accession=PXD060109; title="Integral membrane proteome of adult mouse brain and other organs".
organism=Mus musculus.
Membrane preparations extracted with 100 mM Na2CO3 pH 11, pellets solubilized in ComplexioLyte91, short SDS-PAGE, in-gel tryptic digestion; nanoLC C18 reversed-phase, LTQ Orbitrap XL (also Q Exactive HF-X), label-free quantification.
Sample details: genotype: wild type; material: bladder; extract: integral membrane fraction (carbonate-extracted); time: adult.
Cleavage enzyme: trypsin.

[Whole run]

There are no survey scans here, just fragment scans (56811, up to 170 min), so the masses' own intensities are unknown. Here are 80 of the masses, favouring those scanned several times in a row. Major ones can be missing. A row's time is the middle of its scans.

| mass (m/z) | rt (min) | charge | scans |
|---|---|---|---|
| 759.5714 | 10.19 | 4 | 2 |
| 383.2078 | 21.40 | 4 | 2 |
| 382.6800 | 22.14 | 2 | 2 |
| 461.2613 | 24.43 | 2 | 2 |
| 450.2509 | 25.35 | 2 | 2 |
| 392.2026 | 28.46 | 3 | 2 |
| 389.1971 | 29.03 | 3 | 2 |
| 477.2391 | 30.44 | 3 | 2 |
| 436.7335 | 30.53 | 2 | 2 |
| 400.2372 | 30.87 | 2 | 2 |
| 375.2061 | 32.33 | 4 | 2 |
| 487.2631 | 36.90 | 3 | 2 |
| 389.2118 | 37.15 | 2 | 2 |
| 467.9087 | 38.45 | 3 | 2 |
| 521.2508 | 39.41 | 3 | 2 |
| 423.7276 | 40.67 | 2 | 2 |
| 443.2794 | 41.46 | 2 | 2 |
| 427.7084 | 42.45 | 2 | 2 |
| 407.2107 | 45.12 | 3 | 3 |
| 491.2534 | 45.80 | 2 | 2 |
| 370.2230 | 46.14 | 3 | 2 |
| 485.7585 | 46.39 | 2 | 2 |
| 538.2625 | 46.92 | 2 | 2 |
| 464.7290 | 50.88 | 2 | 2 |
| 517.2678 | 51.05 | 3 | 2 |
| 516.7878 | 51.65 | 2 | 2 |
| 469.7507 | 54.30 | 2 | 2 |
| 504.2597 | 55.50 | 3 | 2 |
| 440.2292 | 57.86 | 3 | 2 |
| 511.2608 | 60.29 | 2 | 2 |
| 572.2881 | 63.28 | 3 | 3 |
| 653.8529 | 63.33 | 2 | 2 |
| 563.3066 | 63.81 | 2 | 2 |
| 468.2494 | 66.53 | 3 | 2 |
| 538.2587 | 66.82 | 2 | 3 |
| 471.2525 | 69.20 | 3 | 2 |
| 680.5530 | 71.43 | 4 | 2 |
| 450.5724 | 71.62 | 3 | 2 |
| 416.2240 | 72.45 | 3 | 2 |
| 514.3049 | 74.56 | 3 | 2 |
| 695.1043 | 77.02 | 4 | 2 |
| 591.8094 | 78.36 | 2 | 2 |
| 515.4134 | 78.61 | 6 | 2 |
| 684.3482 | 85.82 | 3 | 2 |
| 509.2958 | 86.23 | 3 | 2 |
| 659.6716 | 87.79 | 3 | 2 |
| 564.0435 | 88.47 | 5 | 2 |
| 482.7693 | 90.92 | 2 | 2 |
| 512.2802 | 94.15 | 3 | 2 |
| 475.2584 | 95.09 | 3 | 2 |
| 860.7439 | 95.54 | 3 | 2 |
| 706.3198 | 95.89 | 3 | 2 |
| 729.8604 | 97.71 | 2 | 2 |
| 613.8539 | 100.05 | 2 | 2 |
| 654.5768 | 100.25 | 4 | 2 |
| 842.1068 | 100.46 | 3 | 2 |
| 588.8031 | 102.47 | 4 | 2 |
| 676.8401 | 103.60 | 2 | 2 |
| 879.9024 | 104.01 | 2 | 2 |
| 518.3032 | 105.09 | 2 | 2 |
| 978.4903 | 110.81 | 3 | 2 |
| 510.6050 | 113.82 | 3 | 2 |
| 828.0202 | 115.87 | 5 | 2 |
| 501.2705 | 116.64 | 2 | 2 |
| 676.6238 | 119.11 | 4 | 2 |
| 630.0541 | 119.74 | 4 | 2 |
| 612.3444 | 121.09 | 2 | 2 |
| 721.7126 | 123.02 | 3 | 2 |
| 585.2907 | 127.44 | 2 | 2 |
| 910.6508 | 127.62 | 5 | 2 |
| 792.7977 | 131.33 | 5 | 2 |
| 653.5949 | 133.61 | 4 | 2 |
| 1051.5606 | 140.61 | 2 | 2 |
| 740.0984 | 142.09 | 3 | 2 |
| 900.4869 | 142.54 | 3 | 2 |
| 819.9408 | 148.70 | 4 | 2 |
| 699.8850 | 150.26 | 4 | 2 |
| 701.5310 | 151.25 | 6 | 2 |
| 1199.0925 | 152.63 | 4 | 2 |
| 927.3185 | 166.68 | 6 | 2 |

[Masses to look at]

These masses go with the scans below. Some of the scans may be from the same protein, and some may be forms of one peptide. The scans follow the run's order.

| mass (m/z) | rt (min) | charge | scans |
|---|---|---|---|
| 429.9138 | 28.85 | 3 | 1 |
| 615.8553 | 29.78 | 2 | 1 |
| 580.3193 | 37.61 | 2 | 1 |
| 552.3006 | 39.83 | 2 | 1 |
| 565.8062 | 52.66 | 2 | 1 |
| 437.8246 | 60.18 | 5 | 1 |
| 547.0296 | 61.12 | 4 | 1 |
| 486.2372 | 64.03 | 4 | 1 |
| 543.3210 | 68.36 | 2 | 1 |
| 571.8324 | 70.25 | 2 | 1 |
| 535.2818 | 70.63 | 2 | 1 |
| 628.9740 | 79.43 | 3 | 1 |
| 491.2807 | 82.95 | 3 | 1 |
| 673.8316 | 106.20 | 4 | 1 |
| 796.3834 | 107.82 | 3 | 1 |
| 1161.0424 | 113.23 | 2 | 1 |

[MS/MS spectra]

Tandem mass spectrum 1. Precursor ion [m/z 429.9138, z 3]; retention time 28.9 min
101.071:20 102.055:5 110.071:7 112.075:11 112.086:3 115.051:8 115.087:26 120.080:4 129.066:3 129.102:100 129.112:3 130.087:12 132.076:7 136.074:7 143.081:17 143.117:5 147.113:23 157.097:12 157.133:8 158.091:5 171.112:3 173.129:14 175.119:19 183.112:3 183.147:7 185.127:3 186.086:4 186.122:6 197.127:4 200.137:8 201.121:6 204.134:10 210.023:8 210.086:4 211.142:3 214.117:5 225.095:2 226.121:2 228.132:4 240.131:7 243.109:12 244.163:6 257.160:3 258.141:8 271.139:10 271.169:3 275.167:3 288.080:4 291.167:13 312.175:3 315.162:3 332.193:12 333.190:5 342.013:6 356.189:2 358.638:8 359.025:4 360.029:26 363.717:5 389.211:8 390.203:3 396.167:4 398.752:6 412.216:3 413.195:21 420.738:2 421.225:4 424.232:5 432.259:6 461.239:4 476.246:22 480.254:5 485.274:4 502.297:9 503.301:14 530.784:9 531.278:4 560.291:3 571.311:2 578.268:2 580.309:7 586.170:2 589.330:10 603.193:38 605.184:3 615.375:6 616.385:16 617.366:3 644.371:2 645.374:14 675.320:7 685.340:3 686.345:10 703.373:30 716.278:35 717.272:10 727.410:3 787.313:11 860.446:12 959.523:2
Peptide call: KVTVGKDD[+57.0215]IQK
P(correct): 25%
Also possible: KVTVGKD[+57.0215]DIQK, probability 15%
Protein: Myosin-11 (Myh11, O08638), if the peptide is right
Labelled peaks, taking the likeliest candidate:
imm Q	101.071
y1-H2O	129.102
y1-NH3	130.087
y1	147.113
y3-NH3^2+	186.122
b2-NH3	211.142
y2-H2O	257.160
y2-NH3	258.141
y2	275.167
parent-NH3^3+	424.232
y8^2+	480.254
y9^2+	530.784
y4	560.291
b10^2+	571.311
y10^2+	580.309
y5	675.320
y7	860.446
y8	959.523

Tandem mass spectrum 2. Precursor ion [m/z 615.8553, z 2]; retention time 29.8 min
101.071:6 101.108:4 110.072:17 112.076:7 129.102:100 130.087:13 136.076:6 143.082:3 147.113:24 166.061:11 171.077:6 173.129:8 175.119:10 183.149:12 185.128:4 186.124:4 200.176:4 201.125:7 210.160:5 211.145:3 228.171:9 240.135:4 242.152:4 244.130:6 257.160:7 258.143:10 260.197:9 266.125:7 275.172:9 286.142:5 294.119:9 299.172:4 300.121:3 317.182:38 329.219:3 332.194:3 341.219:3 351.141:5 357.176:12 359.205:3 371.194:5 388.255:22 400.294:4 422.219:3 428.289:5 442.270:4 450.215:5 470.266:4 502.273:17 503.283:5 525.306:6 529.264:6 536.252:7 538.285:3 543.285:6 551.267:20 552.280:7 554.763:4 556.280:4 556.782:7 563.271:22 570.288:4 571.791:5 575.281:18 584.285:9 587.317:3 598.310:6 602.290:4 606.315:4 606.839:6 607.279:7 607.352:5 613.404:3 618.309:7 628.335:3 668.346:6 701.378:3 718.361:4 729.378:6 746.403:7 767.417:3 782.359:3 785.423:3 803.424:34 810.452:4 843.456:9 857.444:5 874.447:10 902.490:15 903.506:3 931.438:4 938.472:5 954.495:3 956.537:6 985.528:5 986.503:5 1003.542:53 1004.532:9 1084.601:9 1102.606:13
Peptide call: KVTVGKDDIQK
P(correct): 99%
Protein: Myosin-11 (Myh11, O08638)
Labelled peaks:
imm Q	101.071
a1	101.108
y1-H2O	129.102
y1-NH3	130.087
y1	147.113
a2	200.176
b2-H2O	210.160
b2-NH3	211.145
b2	228.171
y2-H2O	257.160
y2-NH3	258.143
y2	275.172
b3	329.219
internal DIQ	357.176
y3	388.255
a4	400.294
b4	428.289
b9-NH3^2+	470.266
y9^2+	502.273
y4	503.283
b6	613.404
y5	618.309
y6-NH3	729.378
y6	746.403
y7-H2O	785.423
y7	803.424
b8	843.456
y8	902.490
b9	956.537
y9-H2O	985.528
y9	1003.542
b10	1084.601
y10	1102.606

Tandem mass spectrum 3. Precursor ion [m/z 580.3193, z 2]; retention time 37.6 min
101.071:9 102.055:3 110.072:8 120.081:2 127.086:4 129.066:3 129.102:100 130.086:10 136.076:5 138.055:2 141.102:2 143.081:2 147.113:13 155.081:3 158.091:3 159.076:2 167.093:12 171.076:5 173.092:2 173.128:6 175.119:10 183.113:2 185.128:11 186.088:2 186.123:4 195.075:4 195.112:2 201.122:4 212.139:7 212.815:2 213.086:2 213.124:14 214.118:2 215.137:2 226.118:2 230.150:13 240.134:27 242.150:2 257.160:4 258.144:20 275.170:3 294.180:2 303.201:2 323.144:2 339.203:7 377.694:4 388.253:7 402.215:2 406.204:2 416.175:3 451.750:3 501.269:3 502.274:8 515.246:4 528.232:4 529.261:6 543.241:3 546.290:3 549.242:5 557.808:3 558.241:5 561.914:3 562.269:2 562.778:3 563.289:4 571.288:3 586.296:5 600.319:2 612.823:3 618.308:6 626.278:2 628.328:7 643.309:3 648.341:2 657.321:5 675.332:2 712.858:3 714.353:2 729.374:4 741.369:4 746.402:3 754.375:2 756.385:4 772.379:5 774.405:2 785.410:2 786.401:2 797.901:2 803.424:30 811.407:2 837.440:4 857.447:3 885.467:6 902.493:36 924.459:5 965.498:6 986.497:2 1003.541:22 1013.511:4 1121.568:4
Relative to scan 2, this peptide measures about 71.07 Da lighter. Recurring here: scan 2's y2, y3, y5, y6, y7, y8, y9 and y9^2+. Shifted by that mass: scan 2's b3 to 258.144 (b2 here), b8 to 772.379 (b7 here), b9 to 885.467 (b8 here).
Peptide call: [+57.0215]-VTVGKDDIQK
P(correct): 80%
Protein: Myosin-11 (Myh11, O08638), if the peptide is right
Labelled peaks:
imm Q	101.071
a1	129.102
y1-NH3	130.086
y1	147.113
internal TV-CO	173.128
internal TV-H2O	183.113
internal GK	186.123
internal TV	201.122
a2	230.150
b2-H2O	240.134
internal IQ	242.150
y2-H2O	257.160
b2	258.144
y2	275.170
b3-H2O	339.203
b7-H2O^2+	377.694
y3	388.253
y7^2+	402.215
internal GKDD	416.175
y8^2+	451.750
y9^2+	502.274
y5	618.308
y6-NH3	729.374
y6	746.402
b7-H2O	754.375
b7	772.379
y7-H2O	785.410
y7-NH3	786.401
y7	803.424
b8	885.467
y8	902.493
y9	1003.541

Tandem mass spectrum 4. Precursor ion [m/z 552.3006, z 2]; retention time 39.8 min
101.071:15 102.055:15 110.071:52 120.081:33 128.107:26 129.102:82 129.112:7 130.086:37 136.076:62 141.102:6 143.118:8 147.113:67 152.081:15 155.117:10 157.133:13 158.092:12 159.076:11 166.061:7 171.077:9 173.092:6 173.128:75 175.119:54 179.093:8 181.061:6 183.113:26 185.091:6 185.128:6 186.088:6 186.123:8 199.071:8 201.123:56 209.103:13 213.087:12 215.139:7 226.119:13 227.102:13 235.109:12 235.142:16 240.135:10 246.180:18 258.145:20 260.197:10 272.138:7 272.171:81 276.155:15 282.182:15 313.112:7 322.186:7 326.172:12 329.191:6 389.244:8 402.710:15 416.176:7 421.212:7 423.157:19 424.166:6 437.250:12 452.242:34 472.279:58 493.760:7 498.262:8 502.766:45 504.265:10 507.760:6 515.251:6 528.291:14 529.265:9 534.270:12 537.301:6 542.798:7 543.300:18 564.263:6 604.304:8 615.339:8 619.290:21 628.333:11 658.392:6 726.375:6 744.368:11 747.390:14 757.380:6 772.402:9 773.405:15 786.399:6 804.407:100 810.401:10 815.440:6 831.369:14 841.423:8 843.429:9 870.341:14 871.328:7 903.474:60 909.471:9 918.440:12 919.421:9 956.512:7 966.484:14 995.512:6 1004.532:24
Peptide call: VTVGKDDIQ[+0.9840]K
P(correct): 99%
Protein: Myosin-11 (Myh11, O08638)
Labelled peaks:
y1-H2O	129.102
y1-NH3	130.086
y1	147.113
a2	173.128
b2-H2O	183.113
b2	201.123
y2-H2O	258.145
y2	276.155
b3-H2O	282.182
y3	389.244
y7^2+	402.710
internal GKDD	416.176
y8^2+	452.242
y9-H2O^2+	493.760
y9^2+	502.766
y4	504.265
parent-H2O^2+	543.300
y5	619.290
y6	747.390
y7-H2O	786.399
y7	804.407
y8	903.474
y9	1004.532

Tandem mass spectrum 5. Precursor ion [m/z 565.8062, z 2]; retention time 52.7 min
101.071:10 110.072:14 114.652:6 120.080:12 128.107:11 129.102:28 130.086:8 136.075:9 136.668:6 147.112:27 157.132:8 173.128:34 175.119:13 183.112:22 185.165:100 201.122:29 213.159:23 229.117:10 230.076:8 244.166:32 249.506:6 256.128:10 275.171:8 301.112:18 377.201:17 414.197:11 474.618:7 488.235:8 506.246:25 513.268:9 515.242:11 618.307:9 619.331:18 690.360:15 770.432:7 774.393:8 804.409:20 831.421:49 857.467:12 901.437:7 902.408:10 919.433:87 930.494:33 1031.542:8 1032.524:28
Relative to scan 4, this peptide measures about 27.01 Da heavier. Recurring here: scan 4's b2 and y1. Shifted by that mass: that scan's y6 to 774.393, y7 to 831.421, y8 to 930.494, y9 to 1031.542.
Peptide call: VTVGK[+27.9949]DDIQK
P(correct): 90%
Protein: Myosin-11 (Myh11, O08638)
Labelled peaks:
imm Q	101.071
y1-H2O	129.102
y1-NH3	130.086
y1	147.112
a2	173.128
b2-H2O	183.112
b2	201.122
y2	275.171
y5	618.307
y6	774.393
y7	831.421
y8	930.494
y9	1031.542

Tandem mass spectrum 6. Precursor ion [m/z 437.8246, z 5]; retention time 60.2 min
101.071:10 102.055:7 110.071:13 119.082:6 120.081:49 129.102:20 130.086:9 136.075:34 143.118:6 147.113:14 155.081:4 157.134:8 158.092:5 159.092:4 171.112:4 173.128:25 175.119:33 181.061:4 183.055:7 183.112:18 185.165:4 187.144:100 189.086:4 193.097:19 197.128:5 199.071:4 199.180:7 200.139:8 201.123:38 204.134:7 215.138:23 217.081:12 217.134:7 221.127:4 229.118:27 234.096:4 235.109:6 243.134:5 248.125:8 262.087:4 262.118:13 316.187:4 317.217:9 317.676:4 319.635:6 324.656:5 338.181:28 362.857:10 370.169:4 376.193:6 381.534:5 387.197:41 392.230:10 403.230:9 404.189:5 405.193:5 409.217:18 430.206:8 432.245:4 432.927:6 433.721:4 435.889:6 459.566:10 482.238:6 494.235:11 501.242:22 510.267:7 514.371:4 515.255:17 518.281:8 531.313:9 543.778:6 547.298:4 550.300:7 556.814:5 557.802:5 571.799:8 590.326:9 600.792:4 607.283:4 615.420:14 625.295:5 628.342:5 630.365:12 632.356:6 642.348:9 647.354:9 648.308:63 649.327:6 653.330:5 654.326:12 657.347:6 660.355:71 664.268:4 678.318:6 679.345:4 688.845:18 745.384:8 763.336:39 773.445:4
Peptide call: KRHEM[+15.9949]PPHIYAIADTAYR
P(correct): 99%
Protein: Myosin-11 (Myh11, O08638)
Labelled peaks:
imm E	102.055
imm H	110.071
imm Y	136.075
y1-NH3	158.092
y1	175.119
y2	338.181
b9^3+	381.534
y3	409.217
b10^3+	435.889
b11^3+	459.566
y4	510.267
b8^2+	515.255
b9^2+	571.799
y5-H2O	607.283
y5	625.295
b10^2+	653.330
y6-H2O	678.318
b11^2+	688.845
b12^2+	745.384
Further peaks fit a co-eluting peptide: LDFNPDR [z=2] - b2 229.118, y3 387.197, y4 501.242, y5 648.308, y6 763.336

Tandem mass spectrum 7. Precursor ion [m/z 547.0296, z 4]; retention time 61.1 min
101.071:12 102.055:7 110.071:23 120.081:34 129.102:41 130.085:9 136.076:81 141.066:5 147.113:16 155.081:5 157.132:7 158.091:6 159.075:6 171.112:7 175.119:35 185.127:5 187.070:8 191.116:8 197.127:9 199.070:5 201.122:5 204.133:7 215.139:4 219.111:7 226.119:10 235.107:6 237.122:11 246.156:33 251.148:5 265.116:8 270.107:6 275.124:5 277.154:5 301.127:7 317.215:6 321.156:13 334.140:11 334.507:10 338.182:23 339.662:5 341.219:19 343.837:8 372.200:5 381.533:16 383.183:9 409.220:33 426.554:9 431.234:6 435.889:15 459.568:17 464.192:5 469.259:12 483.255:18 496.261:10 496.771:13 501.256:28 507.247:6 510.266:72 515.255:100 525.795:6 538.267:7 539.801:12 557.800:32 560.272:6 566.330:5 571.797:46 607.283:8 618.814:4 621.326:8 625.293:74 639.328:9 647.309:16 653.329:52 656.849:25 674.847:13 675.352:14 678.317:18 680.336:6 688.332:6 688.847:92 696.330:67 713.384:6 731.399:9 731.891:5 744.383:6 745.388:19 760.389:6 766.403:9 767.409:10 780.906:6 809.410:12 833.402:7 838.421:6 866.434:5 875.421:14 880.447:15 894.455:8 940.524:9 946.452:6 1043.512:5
The same neutral mass as scan 6, at another charge. Recurring here: that scan's b11^2+, b11^3+, b12^2+, y1, y2, y3, y4 and y5.
Peptide call: KRHEM[+15.9949]PPHIYAIADTAYR
P(correct): 99%
Protein: Myosin-11 (Myh11, O08638)
Labelled peaks:
imm E	102.055
imm H	110.071
imm Y	136.076
internal AI-CO	157.132
y1-NH3	158.091
internal AD-CO	159.075
y1	175.119
internal AI	185.127
internal AD	187.070
internal YA	235.107
internal HI	251.148
internal IY	277.154
y2-NH3	321.156
y2	338.182
y6-H2O^2+	339.662
b8^3+	343.837
b9^3+	381.533
y3	409.220
b10^3+	435.889
b11^3+	459.568
y4	510.266
b8^2+	515.255
b9^2+	571.797
y5-H2O	607.283
y5	625.293
b10^2+	653.329
y6-H2O	678.317
b5-H2O	680.336
b11^2+	688.847
y6	696.330
y13^2+	744.383
b12^2+	745.388
b13^2+	780.906
y7	809.410
b14^2+	838.421
b7-NH3	875.421
y8	880.447
y9	1043.512

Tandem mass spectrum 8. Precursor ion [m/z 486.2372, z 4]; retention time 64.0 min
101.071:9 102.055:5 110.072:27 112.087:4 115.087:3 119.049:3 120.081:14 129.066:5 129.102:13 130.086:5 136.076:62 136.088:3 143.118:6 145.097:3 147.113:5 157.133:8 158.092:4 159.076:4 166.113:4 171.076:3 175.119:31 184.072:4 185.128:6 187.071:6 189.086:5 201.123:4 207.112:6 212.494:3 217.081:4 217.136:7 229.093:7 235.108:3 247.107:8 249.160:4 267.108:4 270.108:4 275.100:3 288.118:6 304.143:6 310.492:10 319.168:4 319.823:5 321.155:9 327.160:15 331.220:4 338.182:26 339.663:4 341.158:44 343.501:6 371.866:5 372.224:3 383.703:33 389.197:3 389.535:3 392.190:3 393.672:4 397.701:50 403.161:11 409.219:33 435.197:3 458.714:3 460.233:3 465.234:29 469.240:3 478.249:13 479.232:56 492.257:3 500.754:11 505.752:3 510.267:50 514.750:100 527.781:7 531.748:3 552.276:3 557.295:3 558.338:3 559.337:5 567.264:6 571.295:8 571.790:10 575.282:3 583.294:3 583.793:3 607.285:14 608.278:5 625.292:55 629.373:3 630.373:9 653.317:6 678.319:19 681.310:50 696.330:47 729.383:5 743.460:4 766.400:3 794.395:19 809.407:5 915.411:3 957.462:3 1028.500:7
Peptide call: [+57.0215]-HEMPPHIYAIADTAYR
P(correct): 35%
Also possible: HEMPPH[+57.0215]IYAIADTAYR, probability 30%; HEM[+57.0215]PPHIYAIADTAYR, probability 5%
Protein: Myosin-11 (Myh11, O08638), if the peptide is right
Labelled peaks, taking the likeliest candidate:
imm E	102.055
imm H	110.072
imm R-NH3	112.087
imm Y	136.076
y1-NH3	158.092
y1	175.119
internal ADT-H2O	270.108
internal ADT	288.118
y5-H2O^2+	304.143
y2-NH3	321.155
y2	338.182
y6-H2O^2+	339.663
y3-NH3	392.190
b6^2+	393.672
y3	409.219
y4-H2O	492.257
y4	510.267
b8^2+	531.748
b9^2+	567.264
y15^3+	583.294
y5-H2O	607.285
y5	625.292
y6-H2O	678.319
y6	696.330
y7	809.407

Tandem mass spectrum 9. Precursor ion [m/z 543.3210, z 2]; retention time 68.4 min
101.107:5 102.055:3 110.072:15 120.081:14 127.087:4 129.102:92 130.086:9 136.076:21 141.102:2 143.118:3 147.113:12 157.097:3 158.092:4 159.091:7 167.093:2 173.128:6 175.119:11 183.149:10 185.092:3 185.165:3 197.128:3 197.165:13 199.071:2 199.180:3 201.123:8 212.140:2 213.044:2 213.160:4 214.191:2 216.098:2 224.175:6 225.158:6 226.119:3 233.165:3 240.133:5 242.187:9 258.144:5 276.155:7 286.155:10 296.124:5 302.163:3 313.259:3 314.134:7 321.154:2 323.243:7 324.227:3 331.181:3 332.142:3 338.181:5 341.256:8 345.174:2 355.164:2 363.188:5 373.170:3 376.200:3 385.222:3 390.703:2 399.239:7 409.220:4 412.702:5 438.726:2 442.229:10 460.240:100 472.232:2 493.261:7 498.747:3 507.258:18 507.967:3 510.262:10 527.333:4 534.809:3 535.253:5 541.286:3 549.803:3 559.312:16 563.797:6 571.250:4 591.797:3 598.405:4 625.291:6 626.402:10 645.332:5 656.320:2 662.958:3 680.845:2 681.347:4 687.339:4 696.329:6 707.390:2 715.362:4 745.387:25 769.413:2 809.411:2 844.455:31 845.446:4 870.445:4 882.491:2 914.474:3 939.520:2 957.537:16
Peptide call: KLVWVPSEK
P(correct): 99%
Protein: Myosin-11 (Myh11, O08638)
Labelled peaks:
a1	101.107
imm E	102.055
y1-H2O	129.102
y1-NH3	130.086
y1	147.113
internal PS-CO	157.097
imm W	159.091
internal PS	185.092
internal LV-CO	185.165
internal VP	197.128
internal LV	213.160
a2	214.191
b2-H2O	224.175
b2-NH3	225.158
b2	242.187
y2-H2O	258.144
y2	276.155
internal VW	286.155
internal PSE-H2O	296.124
a3	313.259
internal PSE	314.134
b3-H2O	323.243
b3-NH3	324.227
b3	341.256
y3-H2O	345.174
y3	363.188
internal VWV	385.222
internal LVW	399.239
y4-H2O	442.229
y4	460.240
b4	527.333
parent-NH3^2+	534.809
y5	559.312
a5	598.405
b5	626.402
y6	745.387
y7	844.455
y8	957.537

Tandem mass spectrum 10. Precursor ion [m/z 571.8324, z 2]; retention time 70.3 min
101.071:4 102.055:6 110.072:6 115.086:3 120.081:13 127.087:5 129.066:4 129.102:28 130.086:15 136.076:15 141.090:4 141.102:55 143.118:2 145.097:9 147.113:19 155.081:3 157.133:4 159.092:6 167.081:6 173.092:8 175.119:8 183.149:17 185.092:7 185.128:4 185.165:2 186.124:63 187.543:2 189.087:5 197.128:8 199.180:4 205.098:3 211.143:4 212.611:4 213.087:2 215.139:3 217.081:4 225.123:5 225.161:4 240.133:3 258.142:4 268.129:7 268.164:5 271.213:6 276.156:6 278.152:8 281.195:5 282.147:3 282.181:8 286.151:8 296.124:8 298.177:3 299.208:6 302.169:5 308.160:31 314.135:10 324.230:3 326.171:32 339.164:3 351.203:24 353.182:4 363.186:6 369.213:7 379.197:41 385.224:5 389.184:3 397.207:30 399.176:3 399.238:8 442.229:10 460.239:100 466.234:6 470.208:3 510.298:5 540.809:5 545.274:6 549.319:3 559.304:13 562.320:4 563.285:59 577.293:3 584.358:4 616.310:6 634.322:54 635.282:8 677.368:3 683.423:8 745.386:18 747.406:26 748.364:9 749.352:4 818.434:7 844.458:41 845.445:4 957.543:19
Compared with scan 9, the neutral mass is about 57.02 Da heavier. Recurring here: scan 9's y1, y2, y3, y4, y5, y6, y7 and y8. Moved by the same mass: that scan's b2 to 299.208, b4 to 584.358, b5 to 683.423.
Peptide call: K[+57.0215]LVWVPSEK
P(correct): 50%
Also possible: [+57.0215]-KLVWVPSEK, probability 35%
Protein: Myosin-11 (Myh11, O08638)
Labelled peaks, taking the likeliest candidate:
imm E	102.055
y1-H2O	129.102
y1-NH3	130.086
y1	147.113
imm W	159.092
y2-H2O	258.142
a2	271.213
y2	276.156
b2-H2O	281.195
b2-NH3	282.181
internal PSE-H2O	296.124
b2	299.208
internal PSE	314.135
y3	363.186
internal VWV	385.224
internal LVW	399.238
y4-H2O	442.229
y4	460.239
y5	559.304
b4	584.358
b5	683.423
y6	745.386
y7	844.458
y8	957.543

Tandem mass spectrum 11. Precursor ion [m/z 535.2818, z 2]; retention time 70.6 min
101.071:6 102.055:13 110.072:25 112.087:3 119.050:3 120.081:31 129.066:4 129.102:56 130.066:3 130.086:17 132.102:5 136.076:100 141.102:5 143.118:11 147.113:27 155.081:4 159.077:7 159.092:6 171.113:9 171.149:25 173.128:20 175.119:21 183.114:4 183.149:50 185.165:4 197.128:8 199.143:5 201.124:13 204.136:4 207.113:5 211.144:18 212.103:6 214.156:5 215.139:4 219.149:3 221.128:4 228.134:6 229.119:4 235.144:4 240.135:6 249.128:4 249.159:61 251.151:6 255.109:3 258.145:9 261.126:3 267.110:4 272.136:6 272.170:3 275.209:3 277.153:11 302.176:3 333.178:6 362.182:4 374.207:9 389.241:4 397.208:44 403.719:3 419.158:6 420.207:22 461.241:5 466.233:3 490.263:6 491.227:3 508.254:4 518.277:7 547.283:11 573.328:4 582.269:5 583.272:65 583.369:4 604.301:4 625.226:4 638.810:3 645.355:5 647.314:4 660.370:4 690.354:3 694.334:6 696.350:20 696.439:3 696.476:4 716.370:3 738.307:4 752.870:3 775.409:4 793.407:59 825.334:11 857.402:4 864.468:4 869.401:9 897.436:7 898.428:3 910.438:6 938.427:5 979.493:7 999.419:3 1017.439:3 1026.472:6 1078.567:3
Peptide call: YLPIYSE[+57.0215]K
P(correct): 75%
Protein: Myosin-11 (Myh11, O08638), if the peptide is right
Labelled peaks:
y1-H2O	129.102
y1-NH3	130.086
imm Y	136.076
y1	147.113
internal LP-CO	183.149
internal LP	211.144
a2	249.159
b2	277.153
y2	333.178
b3	374.207
y6^2+	397.208
y3	420.207
internal PIYS	461.241
y4	583.272
y5	696.350
y6	793.407

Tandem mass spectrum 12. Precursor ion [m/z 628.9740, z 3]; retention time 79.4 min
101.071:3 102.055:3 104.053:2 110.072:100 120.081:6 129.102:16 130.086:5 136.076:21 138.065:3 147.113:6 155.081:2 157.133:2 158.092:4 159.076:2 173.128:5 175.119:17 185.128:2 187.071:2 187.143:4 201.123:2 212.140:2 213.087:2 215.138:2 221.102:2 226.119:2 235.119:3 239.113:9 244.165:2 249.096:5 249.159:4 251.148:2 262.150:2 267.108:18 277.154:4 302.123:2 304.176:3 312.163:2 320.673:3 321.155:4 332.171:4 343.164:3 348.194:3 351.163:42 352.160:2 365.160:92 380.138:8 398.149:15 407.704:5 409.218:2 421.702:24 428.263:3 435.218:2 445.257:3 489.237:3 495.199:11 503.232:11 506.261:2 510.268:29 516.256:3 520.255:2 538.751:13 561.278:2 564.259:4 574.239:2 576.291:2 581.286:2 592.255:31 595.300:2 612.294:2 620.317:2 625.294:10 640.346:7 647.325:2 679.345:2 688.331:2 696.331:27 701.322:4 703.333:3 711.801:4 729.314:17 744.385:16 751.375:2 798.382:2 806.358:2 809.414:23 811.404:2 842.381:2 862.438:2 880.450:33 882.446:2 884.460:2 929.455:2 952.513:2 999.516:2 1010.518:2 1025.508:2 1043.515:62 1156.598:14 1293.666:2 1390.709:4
Against scan 6, the neutral mass is about 300.19 Da lighter. Shared peaks include scan 6's y1, y3, y4 and y5. Shifted by that mass, divided by the ion's charge: that scan's b8^2+ to 365.160 (b6^2+ here), b9^2+ to 421.702 (b7^2+ here), b10^2+ to 503.232 (b8^2+ here), b11^2+ to 538.751 (b9^2+ here).
Peptide call: HEMPPHIYAIADTAYR
P(correct): 99%
Protein: Myosin-11 (Myh11, O08638)
Labelled peaks:
imm E	102.055
imm M	104.053
imm H	110.072
imm Y	136.076
internal AI-CO	157.133
y1-NH3	158.092
internal AD-CO	159.076
y1	175.119
internal AI	185.128
internal AD	187.071
internal PH	235.119
a2	239.113
b2-H2O	249.096
internal IY-CO	249.159
internal HI	251.148
b2	267.108
internal IY	277.154
y2-NH3	321.155
internal PPH	332.171
internal IYA	348.194
b6^2+	365.160
b3-H2O	380.138
b3	398.149
y3	409.218
b7^2+	421.702
internal PPHI	445.257
b4	495.199
b8^2+	503.232
y4	510.268
b9^2+	538.751
a5	564.259
b5-H2O	574.239
b5	592.255
y5	625.294
b12^2+	688.331
y6	696.331
a6	701.322
b6	729.314
y13^2+	744.385
y7	809.414
y8-H2O	862.438
y8	880.450
y9-H2O	1025.508
y9	1043.515
y10	1156.598
y11	1293.666
y12	1390.709

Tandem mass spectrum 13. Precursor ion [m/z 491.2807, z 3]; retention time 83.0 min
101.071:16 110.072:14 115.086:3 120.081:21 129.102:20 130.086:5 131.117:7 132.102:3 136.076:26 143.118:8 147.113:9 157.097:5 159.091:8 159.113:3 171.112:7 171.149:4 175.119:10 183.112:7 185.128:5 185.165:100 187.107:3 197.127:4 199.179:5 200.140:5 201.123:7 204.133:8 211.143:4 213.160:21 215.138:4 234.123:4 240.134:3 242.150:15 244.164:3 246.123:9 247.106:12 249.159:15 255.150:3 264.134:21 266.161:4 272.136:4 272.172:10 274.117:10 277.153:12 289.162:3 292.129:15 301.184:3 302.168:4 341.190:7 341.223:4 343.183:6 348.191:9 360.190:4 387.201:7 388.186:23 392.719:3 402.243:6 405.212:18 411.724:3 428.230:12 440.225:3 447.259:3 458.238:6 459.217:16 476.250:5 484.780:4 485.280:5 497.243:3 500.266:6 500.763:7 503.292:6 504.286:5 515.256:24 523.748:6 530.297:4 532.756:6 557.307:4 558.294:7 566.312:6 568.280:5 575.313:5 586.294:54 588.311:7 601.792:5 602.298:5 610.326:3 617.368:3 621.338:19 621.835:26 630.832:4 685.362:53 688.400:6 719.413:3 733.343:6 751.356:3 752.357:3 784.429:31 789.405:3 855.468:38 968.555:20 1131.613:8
Peptide call: VIQYLAVVASSH[+57.0215]K
P(correct): 75%
Protein: Myosin-11 (Myh11, O08638), if the peptide is right
Labelled peaks:
imm Q	101.071
imm H	110.072
y1-H2O	129.102
y1-NH3	130.086
imm Y	136.076
internal AV-CO	143.118
y1	147.113
internal AV	171.112
internal LA	185.128
a2	185.165
b2	213.160
internal IQ	242.150
internal YL-CO	249.159
internal QY-CO	264.134
internal YL	277.153
internal QY	292.129
y2	341.190
b3	341.223
y6^2+	343.183
internal YLA	348.191
y7^2+	392.719
internal IQY	405.212
y3	428.230
internal YLAV	447.259
internal QYLA	476.250
y9^2+	484.780
parent-H2O^3+	485.280
y4-H2O	497.243
b4	504.286
y4	515.256
y10-H2O^2+	557.307
y10^2+	566.312
y5-H2O	568.280
y5	586.294
b5	617.368
y11-H2O^2+	621.338
y11-NH3^2+	621.835
y6	685.362
b6	688.400
y7	784.429
y8	855.468
y9	968.555
y10	1131.613

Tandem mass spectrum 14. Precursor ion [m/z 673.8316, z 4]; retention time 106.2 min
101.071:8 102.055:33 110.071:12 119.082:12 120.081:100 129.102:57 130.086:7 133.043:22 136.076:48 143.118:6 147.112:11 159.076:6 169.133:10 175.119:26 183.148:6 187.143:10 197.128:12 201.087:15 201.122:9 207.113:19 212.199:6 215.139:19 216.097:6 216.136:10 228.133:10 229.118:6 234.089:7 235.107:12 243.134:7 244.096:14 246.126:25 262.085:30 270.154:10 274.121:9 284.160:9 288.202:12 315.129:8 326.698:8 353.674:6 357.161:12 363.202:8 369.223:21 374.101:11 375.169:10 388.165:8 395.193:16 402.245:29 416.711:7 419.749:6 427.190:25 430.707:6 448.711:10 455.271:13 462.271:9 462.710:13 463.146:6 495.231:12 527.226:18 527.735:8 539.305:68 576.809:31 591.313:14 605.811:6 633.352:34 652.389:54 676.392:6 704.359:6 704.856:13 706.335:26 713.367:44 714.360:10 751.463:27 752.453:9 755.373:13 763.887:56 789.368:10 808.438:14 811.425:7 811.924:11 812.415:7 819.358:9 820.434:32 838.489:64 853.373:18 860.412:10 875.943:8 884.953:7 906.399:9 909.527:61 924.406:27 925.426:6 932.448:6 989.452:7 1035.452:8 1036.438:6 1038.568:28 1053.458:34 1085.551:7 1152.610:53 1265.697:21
Peptide call: FSKVEDM[+15.9949]AELTC[+57.0215]LNEASVLHNLR
P(correct): 99%
Protein: Myosin-11 (Myh11, O08638)
Labelled peaks:
imm E	102.055
imm H	110.071
imm F	120.081
imm C(cam)	133.043
internal AS	159.076
y1	175.119
internal LT-CO	187.143
internal LT-H2O	197.128
internal AE	201.087
internal VE-CO	201.122
a2	207.113
internal LT	215.139
internal SK	216.136
internal LN	228.133
internal VE	229.118
internal TC[+57.0215]-CO	234.089
b2	235.107
internal EL	243.134
internal C[+57.0215]L-CO	246.126
internal TC[+57.0215]	262.085
y4^2+	270.154
internal C[+57.0215]L	274.121
y2	288.202
internal NEA	315.129
y5^2+	326.698
b6^2+	353.674
internal LTC[+57.0215]-H2O	357.161
b3	363.202
internal LTC[+57.0215]	375.169
internal C[+57.0215]LN	388.165
y3	402.245
y7^2+	419.749
b7^2+	427.190
y8^2+	455.271
b4	462.271
b8^2+	462.710
internal EDM[+15.9949]A	463.146
b9^2+	527.226
y4	539.305
y10^2+	576.809
b5	591.313
y11^2+	633.352
y5	652.389
y12-H2O^2+	704.359
y12-NH3^2+	704.856
b6	706.335
y12^2+	713.367
y6	751.463
y13-NH3^2+	755.373
y13^2+	763.887
y14-H2O^2+	811.425
y14-NH3^2+	811.924
b14-NH3^2+	819.358
y14^2+	820.434
y7	838.489
b7	853.373
b8-CH4SO	860.412
y15-H2O^2+	875.943
y15^2+	884.953
b8-H2O	906.399
y8	909.527
b8	924.406
b9-CH4SO	989.452
b9-H2O	1035.452
y9	1038.568
b9	1053.458
y10	1152.610
y11	1265.697

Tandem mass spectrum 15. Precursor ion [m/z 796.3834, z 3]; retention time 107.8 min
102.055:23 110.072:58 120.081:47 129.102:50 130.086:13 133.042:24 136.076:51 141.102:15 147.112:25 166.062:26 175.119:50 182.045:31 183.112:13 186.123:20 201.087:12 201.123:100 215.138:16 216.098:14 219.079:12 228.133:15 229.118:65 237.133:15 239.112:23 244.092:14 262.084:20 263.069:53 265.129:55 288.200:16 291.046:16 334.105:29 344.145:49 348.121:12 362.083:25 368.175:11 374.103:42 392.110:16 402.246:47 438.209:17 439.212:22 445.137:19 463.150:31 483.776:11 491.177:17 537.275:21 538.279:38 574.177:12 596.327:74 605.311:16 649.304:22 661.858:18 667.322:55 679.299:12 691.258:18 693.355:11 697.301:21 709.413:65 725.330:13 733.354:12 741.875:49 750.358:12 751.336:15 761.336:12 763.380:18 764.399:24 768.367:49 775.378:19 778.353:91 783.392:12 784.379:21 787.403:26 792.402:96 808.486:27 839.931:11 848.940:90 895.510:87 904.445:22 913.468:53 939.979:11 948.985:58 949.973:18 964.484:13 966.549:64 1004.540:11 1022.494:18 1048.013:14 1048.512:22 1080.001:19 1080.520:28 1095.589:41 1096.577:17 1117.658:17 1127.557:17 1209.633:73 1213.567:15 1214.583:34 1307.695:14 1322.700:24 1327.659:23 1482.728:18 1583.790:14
Compared with scan 14, the neutral mass is about 305.17 Da lighter. Recurring here: that scan's y1, y2 and y3.
Peptide call: VEDM[+15.9949]AELTC[+57.0215]LNEASVLH[+57.0215]NLR
P(correct): 75%
Protein: Myosin-11 (Myh11, O08638), if the peptide is right
Labelled peaks:
imm E	102.055
imm H	110.072
imm C(cam)	133.042
y1	175.119
internal AE	201.087
a2	201.123
internal LT	215.138
internal NE-CO	216.098
internal M[+15.9949]A	219.079
internal LN	228.133
b2	229.118
internal NE	244.092
internal TC[+57.0215]	262.084
internal DM[+15.9949]	263.069
y2	288.200
internal DM[+15.9949]A	334.105
b3	344.145
internal M[+15.9949]AE	348.121
internal EDM[+15.9949]-H2O	374.103
internal EDM[+15.9949]	392.110
y3	402.246
internal EDM[+15.9949]A	463.150
y8^2+	483.776
b4	491.177
y4	596.327
y10^2+	605.311
y11^2+	661.858
b6	691.258
y5	709.413
y12-NH3^2+	733.354
y12^2+	741.875
y13-H2O^2+	783.392
y13^2+	792.402
y6	808.486
y14-H2O^2+	839.931
y14^2+	848.940
y7	895.510
y15-H2O^2+	904.445
y15^2+	913.468
y16-H2O^2+	939.979
y16^2+	948.985
y8	966.549
y17^2+	1022.494
y18-CH4SO^2+	1048.013
y18-CH4SO^2+ iso1	1048.512
y18^2+	1080.001
y9	1095.589
y10	1209.633
y11	1322.700
y12	1482.728
y13	1583.790

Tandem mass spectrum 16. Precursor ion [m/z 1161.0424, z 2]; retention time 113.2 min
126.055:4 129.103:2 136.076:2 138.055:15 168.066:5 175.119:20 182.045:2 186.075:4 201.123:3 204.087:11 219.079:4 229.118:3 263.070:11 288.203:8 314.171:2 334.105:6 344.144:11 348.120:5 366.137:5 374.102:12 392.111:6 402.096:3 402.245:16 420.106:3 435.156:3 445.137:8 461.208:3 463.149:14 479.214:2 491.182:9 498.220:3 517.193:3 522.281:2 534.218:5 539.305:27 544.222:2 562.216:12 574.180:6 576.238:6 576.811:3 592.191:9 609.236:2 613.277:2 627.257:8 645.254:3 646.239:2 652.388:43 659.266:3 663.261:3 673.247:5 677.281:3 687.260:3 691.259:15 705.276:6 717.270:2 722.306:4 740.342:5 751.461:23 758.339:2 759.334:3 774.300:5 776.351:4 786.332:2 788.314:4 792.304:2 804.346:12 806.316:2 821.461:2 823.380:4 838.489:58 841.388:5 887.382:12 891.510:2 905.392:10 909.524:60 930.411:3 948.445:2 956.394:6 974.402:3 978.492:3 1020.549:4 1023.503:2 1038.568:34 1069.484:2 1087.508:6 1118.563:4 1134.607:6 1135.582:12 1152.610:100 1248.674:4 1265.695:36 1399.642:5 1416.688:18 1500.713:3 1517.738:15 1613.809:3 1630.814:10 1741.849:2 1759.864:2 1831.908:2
Compared with scan 14, this peptide measures about 371.23 Da lighter. Recurring here: that scan's y5, y6, y7, y8, y9, y10, y10^2+ and y11.
Peptide call: VEDM[+15.9949]AELTC[+47.9847]LNEASVLHNLR
P(correct): 90%
Protein: Myosin-11 (Myh11, O08638)
Labelled peaks:
y1	175.119
a2	201.123
internal M[+15.9949]A	219.079
b2	229.118
internal DM[+15.9949]	263.070
y2	288.203
internal AEL	314.171
internal DM[+15.9949]A	334.105
b3	344.144
internal M[+15.9949]AE	348.120
internal EDM[+15.9949]-H2O	374.102
internal EDM[+15.9949]	392.111
y3	402.245
internal M[+15.9949]AEL	461.208
internal EDM[+15.9949]A	463.149
internal LTC[+47.9847]L	479.214
b4	491.182
b5-CH4SO	498.220
y4-NH3	522.281
a5	534.218
y4	539.305
b5	562.216
y10^2+	576.811
b6-CH4SO	627.257
y5	652.388
a6	663.261
b6-H2O	673.247
b6	691.259
b7-CH4SO	740.342
y6	751.461
a7	776.351
b7-H2O	786.332
b7	804.346
y7-NH3	821.461
y7	838.489
b8-CH4SO	841.388
b8-H2O	887.382
y8-H2O	891.510
b8	905.392
y8	909.524
y9-H2O	1020.549
y9	1038.568
y10-H2O	1134.607
y10-NH3	1135.582
y10	1152.610
y11-NH3	1248.674
y11	1265.695
y12	1416.688
y13-NH3	1500.713
y13	1517.738
y14	1630.814
y15-H2O	1741.849
y15	1759.864

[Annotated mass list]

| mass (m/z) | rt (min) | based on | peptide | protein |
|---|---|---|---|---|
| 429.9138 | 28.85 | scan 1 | KVTVGKDD[+57.0215]IQK (only a guess) | Myh11, if the peptide is right |
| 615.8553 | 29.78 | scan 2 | KVTVGKDDIQK | Myh11 |
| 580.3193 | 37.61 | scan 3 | [+57.0215]-VTVGKDDIQK (uncertain) | Myh11, if the peptide is right |
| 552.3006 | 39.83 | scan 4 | VTVGKDDIQ[+0.9840]K | Myh11 |
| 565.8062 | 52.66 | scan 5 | VTVGK[+27.9949]DDIQK | Myh11 |
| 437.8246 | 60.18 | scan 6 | KRHEM[+15.9949]PPHIYAIADTAYR | Myh11 |
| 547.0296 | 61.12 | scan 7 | KRHEM[+15.9949]PPHIYAIADTAYR | Myh11 |
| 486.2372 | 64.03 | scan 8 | [+57.0215]-HEMPPHIYAIADTAYR (only a guess) | Myh11, if the peptide is right |
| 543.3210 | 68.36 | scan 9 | KLVWVPSEK | Myh11 |
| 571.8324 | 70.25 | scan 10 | K[+57.0215]LVWVPSEK (site uncertain) | Myh11 |
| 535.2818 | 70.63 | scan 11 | YLPIYSE[+57.0215]K (uncertain) | Myh11, if the peptide is right |
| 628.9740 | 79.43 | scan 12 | HEMPPHIYAIADTAYR | Myh11 |
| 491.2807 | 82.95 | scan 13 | VIQYLAVVASSH[+57.0215]K (uncertain) | Myh11, if the peptide is right |
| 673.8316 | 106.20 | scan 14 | FSKVEDM[+15.9949]AELTC[+57.0215]LNEASVLHNLR | Myh11 |
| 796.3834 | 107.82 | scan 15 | VEDM[+15.9949]AELTC[+57.0215]LNEASVLH[+57.0215]NLR (uncertain) | Myh11, if the peptide is right |
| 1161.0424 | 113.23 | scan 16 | VEDM[+15.9949]AELTC[+47.9847]LNEASVLHNLR | Myh11 |

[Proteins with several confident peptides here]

- Scans 2, 4, 5, 6, 7, 9, 10, 12, 14 and 16: 7 peptides of Myosin-11 (Myh11, O08638). These scans cover residues 34-42, 68-78, 84-106 and 146-163 of its 1972 residues. Scans 1, 3, 8, 11, 13 and 15 may belong here too.